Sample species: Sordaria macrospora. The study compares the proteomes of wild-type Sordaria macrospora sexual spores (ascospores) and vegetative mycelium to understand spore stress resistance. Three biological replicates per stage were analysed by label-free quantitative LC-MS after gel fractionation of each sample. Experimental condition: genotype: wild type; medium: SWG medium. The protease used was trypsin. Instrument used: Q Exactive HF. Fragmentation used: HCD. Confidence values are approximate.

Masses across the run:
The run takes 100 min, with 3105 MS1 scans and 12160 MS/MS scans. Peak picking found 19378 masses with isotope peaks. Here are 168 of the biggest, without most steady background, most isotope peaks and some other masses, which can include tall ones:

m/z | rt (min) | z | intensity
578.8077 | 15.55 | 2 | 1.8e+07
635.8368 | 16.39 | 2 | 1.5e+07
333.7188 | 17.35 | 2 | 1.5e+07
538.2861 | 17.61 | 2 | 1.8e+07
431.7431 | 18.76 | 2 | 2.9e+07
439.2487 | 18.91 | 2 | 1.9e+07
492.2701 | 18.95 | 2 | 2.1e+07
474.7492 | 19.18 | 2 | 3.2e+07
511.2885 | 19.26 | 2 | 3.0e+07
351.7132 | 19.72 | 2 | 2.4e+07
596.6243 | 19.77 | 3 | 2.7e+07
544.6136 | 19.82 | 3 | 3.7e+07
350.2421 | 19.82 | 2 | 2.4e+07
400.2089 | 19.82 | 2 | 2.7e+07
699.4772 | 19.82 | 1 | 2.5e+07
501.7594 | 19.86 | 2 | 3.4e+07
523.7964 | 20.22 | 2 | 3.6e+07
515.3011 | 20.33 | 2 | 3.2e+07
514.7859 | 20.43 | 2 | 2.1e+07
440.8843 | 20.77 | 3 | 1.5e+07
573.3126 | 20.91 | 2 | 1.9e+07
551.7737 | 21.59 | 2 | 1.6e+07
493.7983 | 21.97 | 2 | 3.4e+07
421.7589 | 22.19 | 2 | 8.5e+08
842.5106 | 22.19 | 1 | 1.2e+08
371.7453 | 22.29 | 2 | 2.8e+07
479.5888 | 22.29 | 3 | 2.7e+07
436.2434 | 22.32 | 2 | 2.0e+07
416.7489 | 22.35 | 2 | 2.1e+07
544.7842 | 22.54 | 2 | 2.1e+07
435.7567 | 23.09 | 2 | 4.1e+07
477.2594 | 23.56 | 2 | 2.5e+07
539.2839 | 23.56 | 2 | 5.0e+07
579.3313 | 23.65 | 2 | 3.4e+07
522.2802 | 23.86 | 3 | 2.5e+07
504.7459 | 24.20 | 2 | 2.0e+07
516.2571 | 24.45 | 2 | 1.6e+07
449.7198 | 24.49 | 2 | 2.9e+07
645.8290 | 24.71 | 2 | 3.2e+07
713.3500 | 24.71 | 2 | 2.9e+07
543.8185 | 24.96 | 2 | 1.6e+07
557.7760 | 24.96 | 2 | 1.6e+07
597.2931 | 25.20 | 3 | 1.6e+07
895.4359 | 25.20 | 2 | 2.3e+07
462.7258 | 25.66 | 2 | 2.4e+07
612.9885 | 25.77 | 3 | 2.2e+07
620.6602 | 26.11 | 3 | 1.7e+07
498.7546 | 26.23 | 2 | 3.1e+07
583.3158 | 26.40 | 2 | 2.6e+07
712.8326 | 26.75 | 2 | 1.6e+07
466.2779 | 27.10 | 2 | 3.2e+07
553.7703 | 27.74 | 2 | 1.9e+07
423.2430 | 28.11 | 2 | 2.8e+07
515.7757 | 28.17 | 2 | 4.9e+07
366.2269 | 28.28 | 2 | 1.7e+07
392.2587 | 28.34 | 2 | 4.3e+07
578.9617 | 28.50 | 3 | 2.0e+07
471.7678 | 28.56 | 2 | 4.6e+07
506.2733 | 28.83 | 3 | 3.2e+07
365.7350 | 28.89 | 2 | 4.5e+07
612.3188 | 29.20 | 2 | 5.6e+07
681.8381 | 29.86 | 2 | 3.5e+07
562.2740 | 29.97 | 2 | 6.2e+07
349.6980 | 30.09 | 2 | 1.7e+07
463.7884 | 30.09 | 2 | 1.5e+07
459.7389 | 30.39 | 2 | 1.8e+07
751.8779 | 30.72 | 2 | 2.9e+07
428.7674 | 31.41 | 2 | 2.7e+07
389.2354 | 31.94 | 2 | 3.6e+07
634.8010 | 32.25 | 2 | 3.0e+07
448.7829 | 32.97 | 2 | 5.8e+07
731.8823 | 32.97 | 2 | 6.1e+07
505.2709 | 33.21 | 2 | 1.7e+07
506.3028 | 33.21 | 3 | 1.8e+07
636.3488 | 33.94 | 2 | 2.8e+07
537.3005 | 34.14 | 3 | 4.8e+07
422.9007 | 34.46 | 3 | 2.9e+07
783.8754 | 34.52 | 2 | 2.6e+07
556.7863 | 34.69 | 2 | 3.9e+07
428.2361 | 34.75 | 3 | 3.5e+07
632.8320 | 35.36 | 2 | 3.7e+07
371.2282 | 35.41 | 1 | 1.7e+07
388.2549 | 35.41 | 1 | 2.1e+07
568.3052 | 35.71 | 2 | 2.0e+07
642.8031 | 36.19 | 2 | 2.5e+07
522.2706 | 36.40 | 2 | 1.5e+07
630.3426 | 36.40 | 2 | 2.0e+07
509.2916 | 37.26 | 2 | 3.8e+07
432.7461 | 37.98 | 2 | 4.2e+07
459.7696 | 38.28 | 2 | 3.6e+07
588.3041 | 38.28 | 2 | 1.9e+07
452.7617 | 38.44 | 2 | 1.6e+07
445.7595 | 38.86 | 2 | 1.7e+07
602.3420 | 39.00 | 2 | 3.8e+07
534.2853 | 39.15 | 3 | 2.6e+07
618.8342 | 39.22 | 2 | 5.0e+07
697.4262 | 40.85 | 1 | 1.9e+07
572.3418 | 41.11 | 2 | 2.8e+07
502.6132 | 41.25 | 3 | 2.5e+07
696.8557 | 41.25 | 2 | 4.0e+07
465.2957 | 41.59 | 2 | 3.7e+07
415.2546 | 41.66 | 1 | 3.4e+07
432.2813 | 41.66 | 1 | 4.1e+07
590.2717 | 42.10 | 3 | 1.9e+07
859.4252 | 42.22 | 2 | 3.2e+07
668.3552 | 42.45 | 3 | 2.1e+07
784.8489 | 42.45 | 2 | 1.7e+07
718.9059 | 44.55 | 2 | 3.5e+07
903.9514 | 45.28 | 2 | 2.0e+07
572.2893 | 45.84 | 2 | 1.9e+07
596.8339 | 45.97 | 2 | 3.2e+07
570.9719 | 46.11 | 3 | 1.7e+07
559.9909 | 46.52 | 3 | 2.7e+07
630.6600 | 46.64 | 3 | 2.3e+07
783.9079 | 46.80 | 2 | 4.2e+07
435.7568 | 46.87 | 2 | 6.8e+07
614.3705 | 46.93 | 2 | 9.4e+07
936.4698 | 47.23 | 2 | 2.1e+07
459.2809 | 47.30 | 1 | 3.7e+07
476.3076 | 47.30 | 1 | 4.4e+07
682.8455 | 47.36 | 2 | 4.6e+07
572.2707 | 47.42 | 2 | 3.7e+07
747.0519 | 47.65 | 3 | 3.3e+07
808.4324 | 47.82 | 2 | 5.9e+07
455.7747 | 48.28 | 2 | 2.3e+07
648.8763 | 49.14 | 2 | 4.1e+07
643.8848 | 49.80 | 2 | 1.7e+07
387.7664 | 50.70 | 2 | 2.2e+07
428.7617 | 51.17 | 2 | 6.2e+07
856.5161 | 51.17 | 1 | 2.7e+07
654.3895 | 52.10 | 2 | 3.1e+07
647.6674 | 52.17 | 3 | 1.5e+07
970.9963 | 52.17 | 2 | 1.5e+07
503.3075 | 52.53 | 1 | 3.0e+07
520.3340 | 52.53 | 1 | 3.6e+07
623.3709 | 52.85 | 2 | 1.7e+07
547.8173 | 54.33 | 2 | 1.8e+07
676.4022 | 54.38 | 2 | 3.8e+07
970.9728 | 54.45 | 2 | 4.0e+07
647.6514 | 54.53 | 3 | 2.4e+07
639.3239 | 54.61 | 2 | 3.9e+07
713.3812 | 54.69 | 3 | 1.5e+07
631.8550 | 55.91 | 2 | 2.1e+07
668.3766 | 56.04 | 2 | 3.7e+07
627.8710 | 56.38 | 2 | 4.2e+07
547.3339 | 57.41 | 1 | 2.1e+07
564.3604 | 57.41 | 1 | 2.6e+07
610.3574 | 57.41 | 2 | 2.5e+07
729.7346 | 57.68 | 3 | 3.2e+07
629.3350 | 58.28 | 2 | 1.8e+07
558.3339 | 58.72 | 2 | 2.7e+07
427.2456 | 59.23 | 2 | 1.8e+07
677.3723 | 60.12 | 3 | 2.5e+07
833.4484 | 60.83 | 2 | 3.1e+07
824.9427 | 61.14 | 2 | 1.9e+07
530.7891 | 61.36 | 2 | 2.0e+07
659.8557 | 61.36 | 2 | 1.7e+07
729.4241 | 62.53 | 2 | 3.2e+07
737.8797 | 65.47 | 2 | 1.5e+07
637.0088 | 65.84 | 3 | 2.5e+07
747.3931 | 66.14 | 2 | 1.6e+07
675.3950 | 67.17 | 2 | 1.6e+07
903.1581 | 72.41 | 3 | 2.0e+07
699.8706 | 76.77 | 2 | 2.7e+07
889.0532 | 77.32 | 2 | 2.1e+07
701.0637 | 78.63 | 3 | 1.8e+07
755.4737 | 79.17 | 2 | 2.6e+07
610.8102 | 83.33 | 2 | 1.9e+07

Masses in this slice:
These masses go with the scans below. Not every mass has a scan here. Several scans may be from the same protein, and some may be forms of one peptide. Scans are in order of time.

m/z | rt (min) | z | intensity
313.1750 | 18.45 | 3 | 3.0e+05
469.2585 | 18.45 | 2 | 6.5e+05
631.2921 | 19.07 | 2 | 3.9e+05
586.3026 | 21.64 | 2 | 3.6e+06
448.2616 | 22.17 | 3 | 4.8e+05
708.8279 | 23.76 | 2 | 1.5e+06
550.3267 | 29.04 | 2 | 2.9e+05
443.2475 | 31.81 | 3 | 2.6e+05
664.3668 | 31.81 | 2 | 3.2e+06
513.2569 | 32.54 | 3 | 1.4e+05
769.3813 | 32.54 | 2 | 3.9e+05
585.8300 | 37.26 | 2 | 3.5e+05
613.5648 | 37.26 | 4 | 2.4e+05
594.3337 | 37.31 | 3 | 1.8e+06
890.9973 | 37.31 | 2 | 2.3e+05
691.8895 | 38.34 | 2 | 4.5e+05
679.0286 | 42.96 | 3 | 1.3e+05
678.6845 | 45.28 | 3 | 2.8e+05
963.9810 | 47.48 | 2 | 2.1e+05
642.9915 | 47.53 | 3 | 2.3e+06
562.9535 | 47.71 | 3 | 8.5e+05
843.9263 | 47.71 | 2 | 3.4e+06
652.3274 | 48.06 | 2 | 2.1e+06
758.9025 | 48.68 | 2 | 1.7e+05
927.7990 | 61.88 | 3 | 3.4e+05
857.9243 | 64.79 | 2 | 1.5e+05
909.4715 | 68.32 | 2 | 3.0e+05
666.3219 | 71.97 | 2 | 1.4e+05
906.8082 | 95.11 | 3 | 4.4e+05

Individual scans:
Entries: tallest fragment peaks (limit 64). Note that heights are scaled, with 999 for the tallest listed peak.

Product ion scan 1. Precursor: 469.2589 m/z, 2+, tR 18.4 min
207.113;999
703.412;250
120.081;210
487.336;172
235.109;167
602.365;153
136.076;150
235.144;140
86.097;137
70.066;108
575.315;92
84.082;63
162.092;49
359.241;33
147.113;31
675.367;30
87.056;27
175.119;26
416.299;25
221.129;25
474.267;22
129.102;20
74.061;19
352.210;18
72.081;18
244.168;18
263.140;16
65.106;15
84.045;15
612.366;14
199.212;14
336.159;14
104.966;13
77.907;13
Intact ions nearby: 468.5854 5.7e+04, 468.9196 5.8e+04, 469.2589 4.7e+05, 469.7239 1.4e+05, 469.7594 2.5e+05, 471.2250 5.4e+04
Annotation: y1+ +K = 147.113, y3+ +LR = 416.299, y4+ +A = 487.336, y5+ +D = 602.365, y6+ +T = 703.412, y6++ = 352.210, b2+ +SF = 235.109, b3+ +T = 336.159, y1-H2O+ = 129.102, a2+ = 207.113, T immonium = 74.061, K-NH3 immonium = 84.082, L/I immonium = 86.097, F immonium = 120.081
Candidate peptides:
1. SFTDALRK (confidence 0.99)

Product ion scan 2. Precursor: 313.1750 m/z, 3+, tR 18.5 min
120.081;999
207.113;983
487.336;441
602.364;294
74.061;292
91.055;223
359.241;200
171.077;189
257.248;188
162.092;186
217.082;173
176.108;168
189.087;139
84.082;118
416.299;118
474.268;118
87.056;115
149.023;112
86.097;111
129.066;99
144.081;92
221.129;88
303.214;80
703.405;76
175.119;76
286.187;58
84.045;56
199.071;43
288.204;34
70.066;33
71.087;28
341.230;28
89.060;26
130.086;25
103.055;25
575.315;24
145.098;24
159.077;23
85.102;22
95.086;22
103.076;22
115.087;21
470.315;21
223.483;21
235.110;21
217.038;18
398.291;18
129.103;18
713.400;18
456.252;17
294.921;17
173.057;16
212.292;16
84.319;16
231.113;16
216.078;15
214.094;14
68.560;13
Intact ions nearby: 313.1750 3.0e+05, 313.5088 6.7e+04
Same neutral mass as scan 1, at another charge and at about the same time. Shared peaks include that scan's b2+, y3+, y4+, y5+ and y6+.
Annotation: y1++ +K = 74.061, y2+ +R = 303.214, y3+ +L = 416.299, y4+ +A = 487.336, y5+ +D = 602.364, y6+ +T = 703.405, b2+ +SF = 235.110, y1-H2O+ = 129.103, y1-NH3+ = 130.086, y2-NH3+ = 286.187, y3-H2O+ = 398.291, y4-NH3+ = 470.315, a2+ = 207.113, internal TD-CO = 189.087, internal TD-H2O = 199.071, internal TD = 217.082, internal ALR = 341.230, K-NH3 immonium = 84.082, L/I immonium = 86.097, F immonium = 120.081
Candidate peptides:
1. SFTDALRK (confidence 0.99)

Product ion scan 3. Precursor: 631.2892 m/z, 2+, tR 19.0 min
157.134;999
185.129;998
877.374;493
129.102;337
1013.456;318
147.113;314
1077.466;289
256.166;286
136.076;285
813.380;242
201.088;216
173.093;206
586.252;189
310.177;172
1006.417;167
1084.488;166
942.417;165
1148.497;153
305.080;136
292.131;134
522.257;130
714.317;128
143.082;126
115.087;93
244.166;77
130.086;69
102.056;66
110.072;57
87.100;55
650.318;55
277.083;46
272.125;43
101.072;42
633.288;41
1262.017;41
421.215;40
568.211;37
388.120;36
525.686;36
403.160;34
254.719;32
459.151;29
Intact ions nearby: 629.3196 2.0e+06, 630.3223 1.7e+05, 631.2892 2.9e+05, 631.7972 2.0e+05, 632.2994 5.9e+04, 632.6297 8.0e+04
Annotation: y1+ +K = 147.113, y2+ +Y = 310.177, y4+ +M(ox)E = 586.252, y5+ +Q = 714.317, y6+ +Y = 877.374, y7+ +E = 1006.417, y8+ +A = 1077.466, y9+ +A = 1148.497, b2+ +LA = 185.129, b3+ +A = 256.166, y1-H2O+ = 129.102, y1-NH3+ = 130.086, y3-H2O+ = 421.215, y4-CH4SO+ = 522.257, y5-CH4SO+ = 650.318, y6-CH4SO+ = 813.380, y7-CH4SO+ = 942.417, y8-CH4SO+ = 1013.456, a2+ = 157.134, internal AA-CO = 115.087, internal AA = 143.082, internal AE-CO = 173.093, internal AE = 201.088, internal AAE = 272.125, internal YQ = 292.131, internal EYQM(ox) = 568.211, Q immonium = 101.072, E immonium = 102.056, Y immonium = 136.076
Candidate peptides:
1. LAAEYQM(ox)EYK (confidence 0.90)

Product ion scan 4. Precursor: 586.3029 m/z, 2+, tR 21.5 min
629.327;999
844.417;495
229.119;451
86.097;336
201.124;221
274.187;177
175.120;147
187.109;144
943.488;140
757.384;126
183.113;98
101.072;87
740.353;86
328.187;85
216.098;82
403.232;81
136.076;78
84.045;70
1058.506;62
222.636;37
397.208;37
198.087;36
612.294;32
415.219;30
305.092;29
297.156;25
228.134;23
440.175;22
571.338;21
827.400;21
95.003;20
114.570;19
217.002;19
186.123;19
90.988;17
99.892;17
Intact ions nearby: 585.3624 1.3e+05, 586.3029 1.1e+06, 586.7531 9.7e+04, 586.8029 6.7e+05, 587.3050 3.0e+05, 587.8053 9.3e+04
Annotation: y1+ +R = 175.120, y2+ +V = 274.187, y3+ +E = 403.232, y5+ +PE = 629.327, y6+ +Q = 757.384, y7+ +S = 844.417, y8+ +V = 943.488, y9+ +D = 1058.506, b2+ +LD = 229.119, b3+ +V = 328.187, b4+ +S = 415.219, y5-NH3+ = 612.294, y6-NH3+ = 740.353, b4-H2O+ = 397.208, a2+ = 201.124, internal VS = 187.109, internal SQ-H2O = 198.087, internal SQ = 216.098, E-H2O immonium = 84.045, L/I immonium = 86.097, Q immonium = 101.072
Candidate peptides:
1. LDVSQPEEVR (confidence 0.99)

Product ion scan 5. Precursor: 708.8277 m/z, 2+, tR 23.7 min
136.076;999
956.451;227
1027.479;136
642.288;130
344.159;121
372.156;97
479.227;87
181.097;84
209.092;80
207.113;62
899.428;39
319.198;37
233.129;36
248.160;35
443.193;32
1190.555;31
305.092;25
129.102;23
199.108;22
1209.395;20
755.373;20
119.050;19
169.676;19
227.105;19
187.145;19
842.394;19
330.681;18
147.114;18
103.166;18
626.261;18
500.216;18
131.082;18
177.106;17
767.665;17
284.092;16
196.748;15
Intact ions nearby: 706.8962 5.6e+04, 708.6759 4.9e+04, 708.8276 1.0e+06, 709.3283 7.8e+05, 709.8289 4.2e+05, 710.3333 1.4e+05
Annotation: y1+ +K = 147.114, y2+ +T = 248.160, y3+ +A = 319.198, y4+ +C(cam) = 479.227, y5+ +Y = 642.288, y6+ +I = 755.373, y7+ +S = 842.394, y8+ +G = 899.428, y9+ +G = 956.451, y10+ +A = 1027.479, y11+ +Y = 1190.555, b2+ +EP = 227.105, y1-H2O+ = 129.102, b2-H2O+ = 209.092, b3-H2O+ = 372.156, b4-H2O+ = 443.193, b5-H2O+ = 500.216, a2+ = 199.108, Y immonium = 136.076
Candidate peptides:
1. EPYAGGSIYC(cam)ATK (confidence 0.99)

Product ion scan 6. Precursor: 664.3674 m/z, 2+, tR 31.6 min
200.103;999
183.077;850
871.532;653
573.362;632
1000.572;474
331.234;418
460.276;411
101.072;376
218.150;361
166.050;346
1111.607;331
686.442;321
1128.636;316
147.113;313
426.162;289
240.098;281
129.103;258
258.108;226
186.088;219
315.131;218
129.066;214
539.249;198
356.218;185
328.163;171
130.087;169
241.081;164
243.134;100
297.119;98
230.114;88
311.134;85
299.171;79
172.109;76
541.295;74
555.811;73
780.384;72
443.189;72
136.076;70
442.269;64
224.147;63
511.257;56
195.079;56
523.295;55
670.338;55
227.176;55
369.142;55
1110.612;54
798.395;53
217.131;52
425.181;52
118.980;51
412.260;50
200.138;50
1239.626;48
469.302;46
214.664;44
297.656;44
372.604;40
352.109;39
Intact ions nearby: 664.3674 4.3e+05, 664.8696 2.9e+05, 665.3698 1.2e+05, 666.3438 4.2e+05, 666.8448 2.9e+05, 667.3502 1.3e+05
Annotation: y1+ +K = 147.113, y2+ +A = 218.150, y3+ +L = 331.234, y4+ +E = 460.276, y5+ +L = 573.362, y6+ +I = 686.442, y8+ +GQ = 871.532, y9+ +E = 1000.572, y10+ +Q = 1128.636, b2+ +AQ = 200.103, b3+ +Q = 328.163, y1-H2O+ = 129.103, y1-NH3+ = 130.087, y2-H2O+ = 200.138, y4-H2O+ = 442.269, y10-H2O+ = 1110.612, y10-NH3+ = 1111.607, y10-H2O++ = 555.811, b2-NH3+ = 183.077, b3-NH3+ = 311.134, a2+ = 172.109, internal GQ = 186.088, internal IL = 227.176, internal QE-CO = 230.114, internal QE-H2O = 240.098, internal LE = 243.134, internal QE = 258.108, internal QEG-H2O = 297.119, internal GQI = 299.171, internal QEG = 315.131, internal ILE = 356.218, internal QQEG = 443.189, internal ILEL = 469.302, Q immonium = 101.072
Candidate peptides:
1. AQQEGQILELAK (confidence 0.99)

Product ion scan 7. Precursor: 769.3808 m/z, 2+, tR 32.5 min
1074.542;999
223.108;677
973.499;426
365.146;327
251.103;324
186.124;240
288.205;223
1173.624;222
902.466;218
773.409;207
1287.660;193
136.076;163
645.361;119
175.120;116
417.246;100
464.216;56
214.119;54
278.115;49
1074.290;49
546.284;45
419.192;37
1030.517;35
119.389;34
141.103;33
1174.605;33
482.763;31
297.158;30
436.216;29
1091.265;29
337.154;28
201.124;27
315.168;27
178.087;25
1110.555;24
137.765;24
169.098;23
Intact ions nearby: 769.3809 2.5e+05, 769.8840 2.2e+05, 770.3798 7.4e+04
Annotation: y1+ +R = 175.120, y2+ +I = 288.205, y3+ +E = 417.246, y4+ +E = 546.284, y5+ +V = 645.361, y6+ +Q = 773.409, y7+ +E = 902.466, y8+ +A = 973.499, y9+ +T = 1074.542, y10+ +V = 1173.624, y11+ +N = 1287.660, b2+ +SY = 251.103, b3+ +N = 365.146, b4+ +V = 464.216, a2+ = 223.108, a3+ = 337.154, internal NV-CO = 186.124, internal VT = 201.124, internal NV = 214.119, internal YN = 278.115, internal NVT-H2O = 297.158, internal NVT = 315.168, Y immonium = 136.076
Candidate peptides:
1. SYNVTAEQVEEIR (confidence 0.99)

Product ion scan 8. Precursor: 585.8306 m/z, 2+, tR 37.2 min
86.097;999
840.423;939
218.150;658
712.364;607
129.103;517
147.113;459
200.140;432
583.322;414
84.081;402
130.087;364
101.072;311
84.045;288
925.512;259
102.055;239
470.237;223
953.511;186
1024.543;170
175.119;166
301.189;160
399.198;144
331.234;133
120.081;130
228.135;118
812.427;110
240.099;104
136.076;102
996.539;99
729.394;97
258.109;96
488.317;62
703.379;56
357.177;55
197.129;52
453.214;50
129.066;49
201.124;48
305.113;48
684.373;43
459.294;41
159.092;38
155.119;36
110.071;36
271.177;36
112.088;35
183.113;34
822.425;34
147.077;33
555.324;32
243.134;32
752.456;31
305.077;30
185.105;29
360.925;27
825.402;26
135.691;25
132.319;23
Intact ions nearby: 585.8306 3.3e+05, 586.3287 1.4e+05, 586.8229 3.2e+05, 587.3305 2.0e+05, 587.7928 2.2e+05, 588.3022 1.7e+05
Annotation: y1+ +K = 147.113, y2+ +A = 218.150, y3+ +I = 331.234, y4+ +Q = 459.294, b1+ +(fo)-R = 185.105, b3+ +VD = 399.198, b4+ +A = 470.237, b5+ +L = 583.322, b6+ +E = 712.364, b7+ +Q = 840.423, b8+ +I = 953.511, b9+ +A = 1024.543, y1-H2O+ = 129.103, y1-NH3+ = 130.087, y2-H2O+ = 200.140, y2-NH3+ = 201.124, b4-NH3+ = 453.214, a5+ = 555.324, a6+ = 684.373, a7+ = 812.427, a8+ = 925.512, internal EQ-H2O = 240.099, internal LE = 243.134, internal EQ = 258.109, E-H2O immonium = 84.045, K-NH3 immonium = 84.081, L/I immonium = 86.097, Q immonium = 101.072, E immonium = 102.055, R-NH3 immonium = 112.088
Candidate peptides:
1. (fo)-RVDALEQIAK (confidence 0.85)

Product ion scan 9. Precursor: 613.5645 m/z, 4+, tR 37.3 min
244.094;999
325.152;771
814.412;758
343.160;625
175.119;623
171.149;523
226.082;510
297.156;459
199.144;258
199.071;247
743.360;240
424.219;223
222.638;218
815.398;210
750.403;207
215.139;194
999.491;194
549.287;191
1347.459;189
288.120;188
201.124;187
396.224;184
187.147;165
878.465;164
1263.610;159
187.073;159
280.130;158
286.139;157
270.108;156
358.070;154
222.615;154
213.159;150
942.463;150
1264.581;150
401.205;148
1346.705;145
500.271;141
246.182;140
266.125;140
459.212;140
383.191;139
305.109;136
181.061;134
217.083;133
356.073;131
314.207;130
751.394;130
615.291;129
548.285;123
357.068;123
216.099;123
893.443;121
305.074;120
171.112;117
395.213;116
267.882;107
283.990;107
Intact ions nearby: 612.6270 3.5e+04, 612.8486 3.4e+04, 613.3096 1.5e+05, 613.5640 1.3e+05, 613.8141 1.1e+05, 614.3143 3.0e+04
Annotation: y1+ +R = 175.119, y3+ +M(ox)H = 459.212, y5+ +GV = 615.291, y7+ +GA = 743.360, y8+ +A = 814.412, y9+ +Q = 942.463, y12+ +PSH = 1263.610, b2+ +EN = 244.094, b3+ +V = 343.160, y3-CH4SO+ = 395.213, y8-CH4SO+ = 750.403, y9-CH4SO+ = 878.465, b2-H2O+ = 226.082, b3-H2O+ = 325.152, b4-H2O+ = 424.219, a2+ = 216.099, internal VA = 171.112, internal VV-CO = 171.149, internal AD = 187.073, internal DT-H2O = 199.071, internal VV = 199.144, internal LV = 213.159, internal TL = 215.139, internal DT = 217.083, internal HQ = 266.125, internal ADT-H2O = 270.108, internal VAD = 286.139, internal ADT = 288.120, internal TLV = 314.207, internal ADTL = 401.205
Candidate peptides:
1. ENVVVADTLVFPSHQAGAGVM(ox)HR picked at isotope +1 (confidence 0.90)

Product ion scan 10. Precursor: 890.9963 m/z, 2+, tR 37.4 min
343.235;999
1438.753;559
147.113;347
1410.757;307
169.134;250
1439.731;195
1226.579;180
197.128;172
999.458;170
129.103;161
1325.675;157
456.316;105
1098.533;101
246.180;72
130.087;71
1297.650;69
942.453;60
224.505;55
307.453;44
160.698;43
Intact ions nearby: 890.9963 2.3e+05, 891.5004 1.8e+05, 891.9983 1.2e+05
Annotation: y1+ +K = 147.113, y2+ +V = 246.180, y3+ +P = 343.235, y4+ +L = 456.316, b8+ = 942.453, b9+ +G = 999.458, b10+ +V = 1098.533, b11+ +Q = 1226.579, b12+ +V = 1325.675, b13+ +L = 1438.753, y1-H2O+ = 129.103, y1-NH3+ = 130.087, a13+ = 1410.757, internal PV-CO = 169.134, internal PV = 197.128
Candidate peptides:
1. EIREEVGEGVQVLPVK (confidence 0.99)

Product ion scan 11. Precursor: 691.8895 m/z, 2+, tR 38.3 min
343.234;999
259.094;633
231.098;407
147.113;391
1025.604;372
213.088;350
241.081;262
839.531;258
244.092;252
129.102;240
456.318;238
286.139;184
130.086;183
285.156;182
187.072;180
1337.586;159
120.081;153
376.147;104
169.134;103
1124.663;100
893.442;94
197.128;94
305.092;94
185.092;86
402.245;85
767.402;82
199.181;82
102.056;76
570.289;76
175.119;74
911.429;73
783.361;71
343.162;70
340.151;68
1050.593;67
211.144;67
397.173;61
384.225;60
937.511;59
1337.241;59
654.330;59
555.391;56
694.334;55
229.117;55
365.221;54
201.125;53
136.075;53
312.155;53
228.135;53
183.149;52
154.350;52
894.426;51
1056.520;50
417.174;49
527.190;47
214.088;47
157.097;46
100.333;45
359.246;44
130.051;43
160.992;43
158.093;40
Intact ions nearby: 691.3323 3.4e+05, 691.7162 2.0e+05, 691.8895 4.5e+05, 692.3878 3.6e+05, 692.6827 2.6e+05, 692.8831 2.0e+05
Relative to scan 10, the neutral mass is about 398.21 Da lighter. The peaks in common include that scan's y1+, y3+ and y4+.
Annotation: y1+ +K = 147.113, y3+ +PV = 343.234, y4+ +L = 456.318, y5+ +V = 555.391, y8+ +GVQ = 839.531, y10+ +GE = 1025.604, y11+ +V = 1124.663, b2+ +EE = 259.094, y1-H2O+ = 129.102, y1-NH3+ = 130.086, b2-H2O+ = 241.081, b3-H2O+ = 340.151, b4-H2O+ = 397.173, a1+ = 102.056, a2+ = 231.098, internal VG = 157.097, internal PV-CO = 169.134, internal LP-CO = 183.149, internal GE = 187.072, internal PV = 197.128, internal EV-CO = 201.125, internal LP = 211.144, internal VQ = 228.135, internal EV = 229.117, internal GEG = 244.092, internal GVQ = 285.156, internal EVG = 286.139, internal VGEG = 343.162, internal GVQV = 384.225
Candidate peptides:
1. EEVGEGVQVLPVK (confidence 0.90)

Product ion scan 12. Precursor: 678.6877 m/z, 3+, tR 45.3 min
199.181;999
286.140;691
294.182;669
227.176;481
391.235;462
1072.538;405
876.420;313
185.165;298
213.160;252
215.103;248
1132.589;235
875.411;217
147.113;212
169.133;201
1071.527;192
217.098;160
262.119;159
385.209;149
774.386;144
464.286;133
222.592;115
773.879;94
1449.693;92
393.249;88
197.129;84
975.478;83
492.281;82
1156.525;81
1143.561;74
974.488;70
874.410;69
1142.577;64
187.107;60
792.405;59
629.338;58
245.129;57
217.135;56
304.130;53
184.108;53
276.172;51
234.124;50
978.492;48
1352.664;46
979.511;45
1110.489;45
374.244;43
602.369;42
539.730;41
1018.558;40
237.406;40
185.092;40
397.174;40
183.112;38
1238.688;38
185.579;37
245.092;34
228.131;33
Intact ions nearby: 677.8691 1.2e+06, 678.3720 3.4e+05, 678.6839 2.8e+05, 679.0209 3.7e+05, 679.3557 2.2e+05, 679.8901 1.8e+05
Annotation: y1+ +K = 147.113, y2+ +F = 294.182, y3+ +P = 391.235, y4+ +T = 492.281, y5+ +H = 629.338, y6+ +Y = 792.405, y8+ +SV = 978.492, y12+ = 1352.664, y13+ +P = 1449.693, y14++ +P = 773.879, b2+ +II = 227.176, b3+ +F = 374.244, b11+ = 1143.561, y2-H2O+ = 276.172, y6-H2O+ = 774.386, a2+ = 199.181, internal PS = 185.092, internal SV = 187.107, internal PF-CO = 217.135, internal FN-CO = 234.124, internal PF = 245.129, internal FN = 262.119
Candidate peptides:
1. IIFNPPSSEASVYHTPFK (confidence 0.99)

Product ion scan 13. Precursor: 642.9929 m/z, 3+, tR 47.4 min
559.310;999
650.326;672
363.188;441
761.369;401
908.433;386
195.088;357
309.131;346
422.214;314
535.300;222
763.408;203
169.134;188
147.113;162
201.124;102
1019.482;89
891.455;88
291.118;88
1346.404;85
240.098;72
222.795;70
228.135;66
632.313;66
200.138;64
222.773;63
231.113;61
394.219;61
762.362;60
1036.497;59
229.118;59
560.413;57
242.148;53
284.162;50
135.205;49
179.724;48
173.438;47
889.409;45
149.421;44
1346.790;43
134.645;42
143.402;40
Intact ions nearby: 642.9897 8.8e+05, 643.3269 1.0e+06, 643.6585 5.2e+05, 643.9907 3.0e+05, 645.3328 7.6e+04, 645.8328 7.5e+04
Annotation: y1+ +K = 147.113, y3+ +SE = 363.188, y5+ +PV = 559.310, y7+ +SD = 761.369, y8+ +F = 908.433, y9+ +Q = 1036.497, b2+ +GH = 195.088, b3+ +N = 309.131, b4+ +I = 422.214, b5+ +L = 535.300, b6+ +D = 650.326, b7+ +L = 763.408, b3-H2O+ = 291.118, b6-H2O+ = 632.313, a4+ = 394.219, internal NI-CO = 200.138, internal LD-CO = 201.124, internal NI = 228.135, internal LD = 229.118, internal PVS = 284.162
Candidate peptides:
1. GHNILDLQQFSDPVSEK (confidence 0.99)

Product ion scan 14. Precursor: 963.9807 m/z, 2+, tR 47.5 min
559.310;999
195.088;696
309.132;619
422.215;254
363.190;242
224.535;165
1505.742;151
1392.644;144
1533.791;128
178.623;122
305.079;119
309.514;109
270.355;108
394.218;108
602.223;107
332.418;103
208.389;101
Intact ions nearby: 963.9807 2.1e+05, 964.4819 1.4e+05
The same neutral mass as scan 13, at another charge and at about the same time. Recurring here: that scan's b2+, b3+, b4+, y3+ and y5+.
Annotation: y3+ +SEK = 363.190, y5+ +PV = 559.310, y12+ = 1392.644, y13+ +L = 1505.742, b2+ +GH = 195.088, b3+ +N = 309.132, b4+ +I = 422.215, a4+ = 394.218
Candidate peptides:
1. GHNILDLQQFSDPVSEK (confidence 0.90)

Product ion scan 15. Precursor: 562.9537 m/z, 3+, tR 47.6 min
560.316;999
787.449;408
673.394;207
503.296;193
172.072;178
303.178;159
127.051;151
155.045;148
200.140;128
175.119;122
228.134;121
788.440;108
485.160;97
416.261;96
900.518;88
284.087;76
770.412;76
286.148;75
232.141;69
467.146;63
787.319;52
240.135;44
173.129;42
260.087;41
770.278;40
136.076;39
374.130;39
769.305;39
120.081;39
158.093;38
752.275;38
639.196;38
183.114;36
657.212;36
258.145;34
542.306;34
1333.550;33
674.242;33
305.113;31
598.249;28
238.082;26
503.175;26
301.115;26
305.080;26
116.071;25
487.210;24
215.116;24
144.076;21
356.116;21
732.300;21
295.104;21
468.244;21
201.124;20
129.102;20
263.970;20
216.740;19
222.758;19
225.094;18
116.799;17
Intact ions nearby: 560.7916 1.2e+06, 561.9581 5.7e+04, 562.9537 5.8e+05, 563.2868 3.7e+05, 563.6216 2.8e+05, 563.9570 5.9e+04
Annotation: y1+ +R = 175.119, y2+ +G = 232.141, y3+ +A = 303.178, y4+ +I = 416.261, y5+ +S = 503.296, y6+ +G = 560.316, y7+ +I = 673.394, y8+ +N = 787.449, y9+ +I = 900.518, b2+ +GN = 172.072, b3+ +E = 301.115, b8+ = 674.242, b9+ +I = 787.319, y1-NH3+ = 158.093, y2-NH3+ = 215.116, y3-NH3+ = 286.148, y6-H2O+ = 542.306, y8-NH3+ = 770.412, b2-NH3+ = 155.045, b3-NH3+ = 284.087, b6-NH3+ = 485.160, b8-NH3+ = 657.212, b9-H2O+ = 769.305, a2+ = 144.076, internal SI-CO = 173.129, internal SI-H2O = 183.114, internal IN-CO = 200.140, internal SI = 201.124, internal IN = 228.134, internal IGS-H2O = 240.135, internal IGS = 258.145, internal SGD = 260.087
Candidate peptides:
1. GNEGGSGDIINIGSIAGR (confidence 0.99)

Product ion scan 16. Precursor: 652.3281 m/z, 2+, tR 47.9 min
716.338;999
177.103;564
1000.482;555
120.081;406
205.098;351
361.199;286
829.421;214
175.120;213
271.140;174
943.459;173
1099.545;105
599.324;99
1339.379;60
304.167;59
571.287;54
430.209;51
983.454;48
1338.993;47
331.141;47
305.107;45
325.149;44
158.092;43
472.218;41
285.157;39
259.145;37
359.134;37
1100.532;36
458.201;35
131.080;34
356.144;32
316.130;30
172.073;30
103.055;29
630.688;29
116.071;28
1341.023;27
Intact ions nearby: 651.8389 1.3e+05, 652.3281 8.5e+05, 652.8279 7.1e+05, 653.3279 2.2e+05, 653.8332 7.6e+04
Annotation: y1+ +R = 175.120, y2+ +W = 361.199, y5+ +PEE = 716.338, y6+ +L = 829.421, y8+ +GN = 1000.482, y9+ +V = 1099.545, b2+ +GF = 205.098, b3+ +V = 304.167, b9+ = 943.459, y1-NH3+ = 158.092, y8-NH3+ = 983.454, b5-NH3+ = 458.201, b6-NH3+ = 571.287, a2+ = 177.103, internal GN = 172.073, internal VGN = 271.140, internal GNL = 285.157, internal EW = 316.130, internal PEE = 356.144, F immonium = 120.081
Candidate peptides:
1. GFVGNLPEEWR (confidence 0.99)

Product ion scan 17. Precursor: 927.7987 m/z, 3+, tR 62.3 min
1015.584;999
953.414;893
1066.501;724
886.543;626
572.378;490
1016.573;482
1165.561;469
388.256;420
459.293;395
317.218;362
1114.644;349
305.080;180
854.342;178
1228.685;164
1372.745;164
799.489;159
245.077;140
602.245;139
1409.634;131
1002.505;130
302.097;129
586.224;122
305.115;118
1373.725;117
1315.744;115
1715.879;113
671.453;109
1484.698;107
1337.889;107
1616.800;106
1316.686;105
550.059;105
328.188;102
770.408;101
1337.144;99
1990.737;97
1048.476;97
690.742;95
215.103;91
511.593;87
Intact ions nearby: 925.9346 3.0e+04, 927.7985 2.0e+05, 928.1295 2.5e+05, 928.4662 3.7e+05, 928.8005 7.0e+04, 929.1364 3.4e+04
Annotation: y3+ +AVK = 317.218, y4+ +A = 388.256, y5+ +A = 459.293, y6+ +L = 572.378, y7+ +V = 671.453, y8+ +Q = 799.489, y9+ +S = 886.543, y10+ +E = 1015.584, y11+ +V = 1114.644, y12+ +N = 1228.685, y14+ +GS = 1372.745, y16+ +DE = 1616.800, y17+ +V = 1715.879, b2+ +VD = 215.103, b5+ +HSM(ox) = 586.224, b8+ +GPN = 854.342, b9+ +V = 953.414, b10+ +L = 1066.501, b11+ +V = 1165.561, b13+ +DE = 1409.634, b10-CH4SO+ = 1002.505, b10-H2O+ = 1048.476, internal DE = 245.077, internal DEG = 302.097, internal LVD = 328.188
Candidate peptides:
1. VDHSM(ox)GPNVLVDEGSNVESQVLAAAVK (confidence 0.99)

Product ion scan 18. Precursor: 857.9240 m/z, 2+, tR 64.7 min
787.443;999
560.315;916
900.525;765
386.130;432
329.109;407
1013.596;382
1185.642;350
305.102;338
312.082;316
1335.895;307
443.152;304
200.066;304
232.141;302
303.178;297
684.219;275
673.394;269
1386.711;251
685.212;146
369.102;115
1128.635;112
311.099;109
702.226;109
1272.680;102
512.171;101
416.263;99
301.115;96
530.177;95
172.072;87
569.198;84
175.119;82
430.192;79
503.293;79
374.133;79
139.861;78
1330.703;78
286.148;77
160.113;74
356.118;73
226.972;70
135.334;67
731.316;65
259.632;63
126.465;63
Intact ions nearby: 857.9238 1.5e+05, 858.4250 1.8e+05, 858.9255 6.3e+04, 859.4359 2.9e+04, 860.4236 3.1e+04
Relative to scan 15, this peptide measures about 27.99 Da heavier. Shared peaks include scan 15's y2+, y3+, y4+, y5+, y6+, y7+, y8+ and y9+. Moved by the same mass: that scan's b2+ to 200.066, b3+ to 329.109, b8+ to 702.226.
Annotation: y1+ +R = 175.119, y2+ +G = 232.141, y3+ +A = 303.178, y4+ +I = 416.263, y5+ +S = 503.293, y6+ +G = 560.315, y7+ +I = 673.394, y8+ +N = 787.443, y9+ +I = 900.525, y10+ +I = 1013.596, y11+ +D = 1128.635, y12+ +G = 1185.642, y13+ +S = 1272.680, y15+ +GG = 1386.711, b2+ +(fo)-GN = 200.066, b3+ +E = 329.109, b4+ +G = 386.130, b5+ +G = 443.152, b6+ +S = 530.177, b8+ +GD = 702.226, y3-NH3+ = 286.148, b3-H2O+ = 311.099, b3-NH3+ = 312.082, b4-NH3+ = 369.102, b6-H2O+ = 512.171, b7-H2O+ = 569.198, b8-H2O+ = 684.219, b8-NH3+ = 685.212, a2+ = 172.072, a3+ = 301.115
Candidate peptides:
1. (fo)-GNEGGSGDIINIGSIAGR (confidence 0.85)

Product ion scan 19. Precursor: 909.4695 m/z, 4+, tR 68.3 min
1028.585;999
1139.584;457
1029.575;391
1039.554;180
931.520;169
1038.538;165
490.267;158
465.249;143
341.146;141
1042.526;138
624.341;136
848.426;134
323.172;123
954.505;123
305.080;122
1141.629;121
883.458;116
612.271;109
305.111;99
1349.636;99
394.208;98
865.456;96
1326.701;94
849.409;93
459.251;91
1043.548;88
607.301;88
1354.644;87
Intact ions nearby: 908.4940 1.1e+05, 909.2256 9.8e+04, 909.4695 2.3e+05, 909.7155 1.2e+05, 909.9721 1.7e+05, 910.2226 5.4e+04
Annotation: y4+ = 459.251, y8+ = 931.520, y9+ +P = 1028.585, b4+ = 490.267, b8+ = 883.458, b9+ +A = 954.505, b8-H2O+ = 865.456, internal PPQ = 323.172, internal PPQA = 394.208
Candidate peptides:
1. LFQTPPQAAPTTTPEAGAADAAAEGQLPPVLYNPTK picked at isotope +1 (confidence 0.60)

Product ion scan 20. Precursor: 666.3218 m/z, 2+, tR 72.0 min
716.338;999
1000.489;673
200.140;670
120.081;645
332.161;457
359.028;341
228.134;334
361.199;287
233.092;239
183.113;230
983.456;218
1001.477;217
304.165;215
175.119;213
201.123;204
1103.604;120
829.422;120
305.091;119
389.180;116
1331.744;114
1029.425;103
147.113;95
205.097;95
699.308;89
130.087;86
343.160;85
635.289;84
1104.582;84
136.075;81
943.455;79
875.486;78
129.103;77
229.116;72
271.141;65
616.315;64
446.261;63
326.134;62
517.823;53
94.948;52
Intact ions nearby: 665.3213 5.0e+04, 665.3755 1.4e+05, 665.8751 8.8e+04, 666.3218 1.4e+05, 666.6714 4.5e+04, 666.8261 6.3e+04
Against scan 16, this peptide measures about 27.99 Da heavier. The peaks in common include scan 16's y1+, y2+, y5+, y6+ and y8+. Shifted by that mass: that scan's b2+ to 233.092, b3+ to 332.161.
Annotation: y1+ +R = 175.119, y2+ +W = 361.199, y5+ +PEE = 716.338, y6+ +L = 829.422, y7+ +N = 943.455, y8+ +G = 1000.489, b2+ +(fo)-GF = 233.092, b3+ +V = 332.161, b4+ +G = 389.180, b6+ +NL = 616.315, y5-NH3+ = 699.308, y8-NH3+ = 983.456, a2+ = 205.097, a3+ = 304.165, internal NL-CO = 200.140, internal NL = 228.134, internal VGN = 271.141, F immonium = 120.081
Candidate peptides:
1. (fo)-GFVGNLPEEWR (confidence 0.90)

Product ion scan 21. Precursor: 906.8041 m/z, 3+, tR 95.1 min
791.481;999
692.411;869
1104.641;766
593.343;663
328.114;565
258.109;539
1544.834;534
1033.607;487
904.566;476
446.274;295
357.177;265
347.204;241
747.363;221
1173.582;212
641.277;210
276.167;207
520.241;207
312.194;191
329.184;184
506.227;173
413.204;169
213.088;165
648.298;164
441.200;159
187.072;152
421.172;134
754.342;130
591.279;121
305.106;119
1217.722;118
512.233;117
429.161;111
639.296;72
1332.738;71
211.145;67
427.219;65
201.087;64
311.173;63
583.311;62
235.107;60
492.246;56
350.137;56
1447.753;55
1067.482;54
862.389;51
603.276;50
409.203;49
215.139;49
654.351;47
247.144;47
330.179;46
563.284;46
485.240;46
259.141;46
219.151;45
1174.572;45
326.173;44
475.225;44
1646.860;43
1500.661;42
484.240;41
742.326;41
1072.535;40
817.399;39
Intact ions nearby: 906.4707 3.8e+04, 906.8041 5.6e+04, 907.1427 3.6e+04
Annotation: y2+ +TR = 276.167, y3+ +A = 347.204, y4+ +V = 446.274, y5+ +F = 593.343, y6+ +V = 692.411, y7+ +V = 791.481, y8+ +I = 904.566, y9+ +E = 1033.607, y10+ +A = 1104.641, y11+ +I = 1217.722, y14+ +PDD = 1544.834, b2+ +AD = 187.072, b3+ +A = 258.109, b4+ +V = 357.177, b5+ +Y = 520.241, b6+ +A = 591.279, b7+ +G = 648.298, b8+ +V = 747.363, b9+ +D = 862.389, b11+ +PL = 1072.535, b12+ +T = 1173.582, y2-NH3+ = 259.141, y3-NH3+ = 330.179, a4+ = 329.184, a5+ = 492.246, a6+ = 563.284, internal AE = 201.087, internal PL = 211.145, internal DP = 213.088, internal LT = 215.139, internal VF-CO = 219.151, internal YA = 235.107, internal VF = 247.144, internal PLT = 312.194, internal DPL = 326.173, internal PDD = 328.114, internal DPLT = 427.219, internal TPDD = 429.161, internal PDDI = 441.200, internal PDDIA = 512.233, internal PLTPDD = 639.296, internal PDDIAE = 641.277
Candidate peptides:
1. ADAVYAGVDPLTPDDIAEIVVFVATR picked at isotope +1 (confidence 0.99)

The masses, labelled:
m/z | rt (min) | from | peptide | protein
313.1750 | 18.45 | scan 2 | SFTDALRK | Oxidoreductase (A0A8S9A365)
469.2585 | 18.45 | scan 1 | SFTDALRK | Oxidoreductase (A0A8S9A365)
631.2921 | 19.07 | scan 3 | LAAEYQM(ox)EYK | ACT domain-containing protein (A0A8S8ZFD9)
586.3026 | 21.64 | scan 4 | LDVSQPEEVR | Oxidoreductase (A0A8S9A365)
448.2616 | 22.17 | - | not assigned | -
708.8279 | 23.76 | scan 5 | EPYAGGSIYC(cam)ATK | Oxidoreductase (A0A8S9A365)
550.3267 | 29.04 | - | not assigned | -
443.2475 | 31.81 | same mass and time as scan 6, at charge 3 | AQQEGQILELAK | ACT domain-containing protein (A0A8S8ZFD9)
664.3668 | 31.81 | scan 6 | AQQEGQILELAK | ACT domain-containing protein (A0A8S8ZFD9)
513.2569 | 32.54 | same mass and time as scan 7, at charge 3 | SYNVTAEQVEEIR | Uncharacterized protein (A0A8S8ZG93)
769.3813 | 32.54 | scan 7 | SYNVTAEQVEEIR | Uncharacterized protein (A0A8S8ZG93)
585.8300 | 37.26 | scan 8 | (fo)-RVDALEQIAK | Oxidoreductase (A0A8S9A365)
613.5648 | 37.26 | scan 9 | ENVVVADTLVFPSHQAGAGVM(ox)HR picked at isotope +1 | Oxidoreductase (A0A8S9A365)
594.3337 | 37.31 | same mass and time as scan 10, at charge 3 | EIREEVGEGVQVLPVK | Oxidoreductase (A0A8S9A365)
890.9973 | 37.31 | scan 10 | EIREEVGEGVQVLPVK | Oxidoreductase (A0A8S9A365)
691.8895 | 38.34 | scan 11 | EEVGEGVQVLPVK | Oxidoreductase (A0A8S9A365)
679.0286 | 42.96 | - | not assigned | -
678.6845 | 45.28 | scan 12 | IIFNPPSSEASVYHTPFK | Uncharacterized protein (A0A8S8ZG93)
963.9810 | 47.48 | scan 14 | GHNILDLQQFSDPVSEK | ACT domain-containing protein (A0A8S8ZFD9)
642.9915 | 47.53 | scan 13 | GHNILDLQQFSDPVSEK | ACT domain-containing protein (A0A8S8ZFD9)
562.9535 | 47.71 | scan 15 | GNEGGSGDIINIGSIAGR | Oxidoreductase (A0A8S9A365)
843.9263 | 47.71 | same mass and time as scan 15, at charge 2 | GNEGGSGDIINIGSIAGR | Oxidoreductase (A0A8S9A365)
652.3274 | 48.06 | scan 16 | GFVGNLPEEWR | Oxidoreductase (A0A8S9A365)
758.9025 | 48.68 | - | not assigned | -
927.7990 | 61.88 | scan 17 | VDHSM(ox)GPNVLVDEGSNVESQVLAAAVK | ACT domain-containing protein (A0A8S8ZFD9)
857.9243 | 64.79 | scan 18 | (fo)-GNEGGSGDIINIGSIAGR | Oxidoreductase (A0A8S9A365)
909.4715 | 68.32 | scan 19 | LFQTPPQAAPTTTPEAGAADAAAEGQLPPVLYNPTK picked at isotope +1 (uncertain) | Uncharacterized protein (A0A8S8ZG93), if the peptide is right
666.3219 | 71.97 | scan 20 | (fo)-GFVGNLPEEWR | Oxidoreductase (A0A8S9A365)
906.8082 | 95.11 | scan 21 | ADAVYAGVDPLTPDDIAEIVVFVATR picked at isotope +1 | Oxidoreductase (A0A8S9A365)

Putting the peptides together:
- Scans 1, 2, 4, 5, 8, 9, 10, 11, 15, 16, 18, 20 and 21: 10 peptides of Oxidoreductase (SMACR_03789, A0A8S9A365). These scans cover residues 132-178, 254-284, 289-296, 329-354 and 356-378 of its 381 residues.
- Scans 3, 6, 13, 14 and 17: 4 peptides of ACT domain-containing protein (SMACR_08524, A0A8S8ZFD9). These scans cover residues 32-48, 73-82, 151-162 and 242-268 of its 286 residues.
- Scans 7 and 12: 2 peptides of Uncharacterized protein (SMACR_04374, A0A8S8ZG93). These scans cover residues 65-82 and 134-146 of its 220 residues. Scan 19 may belong here too.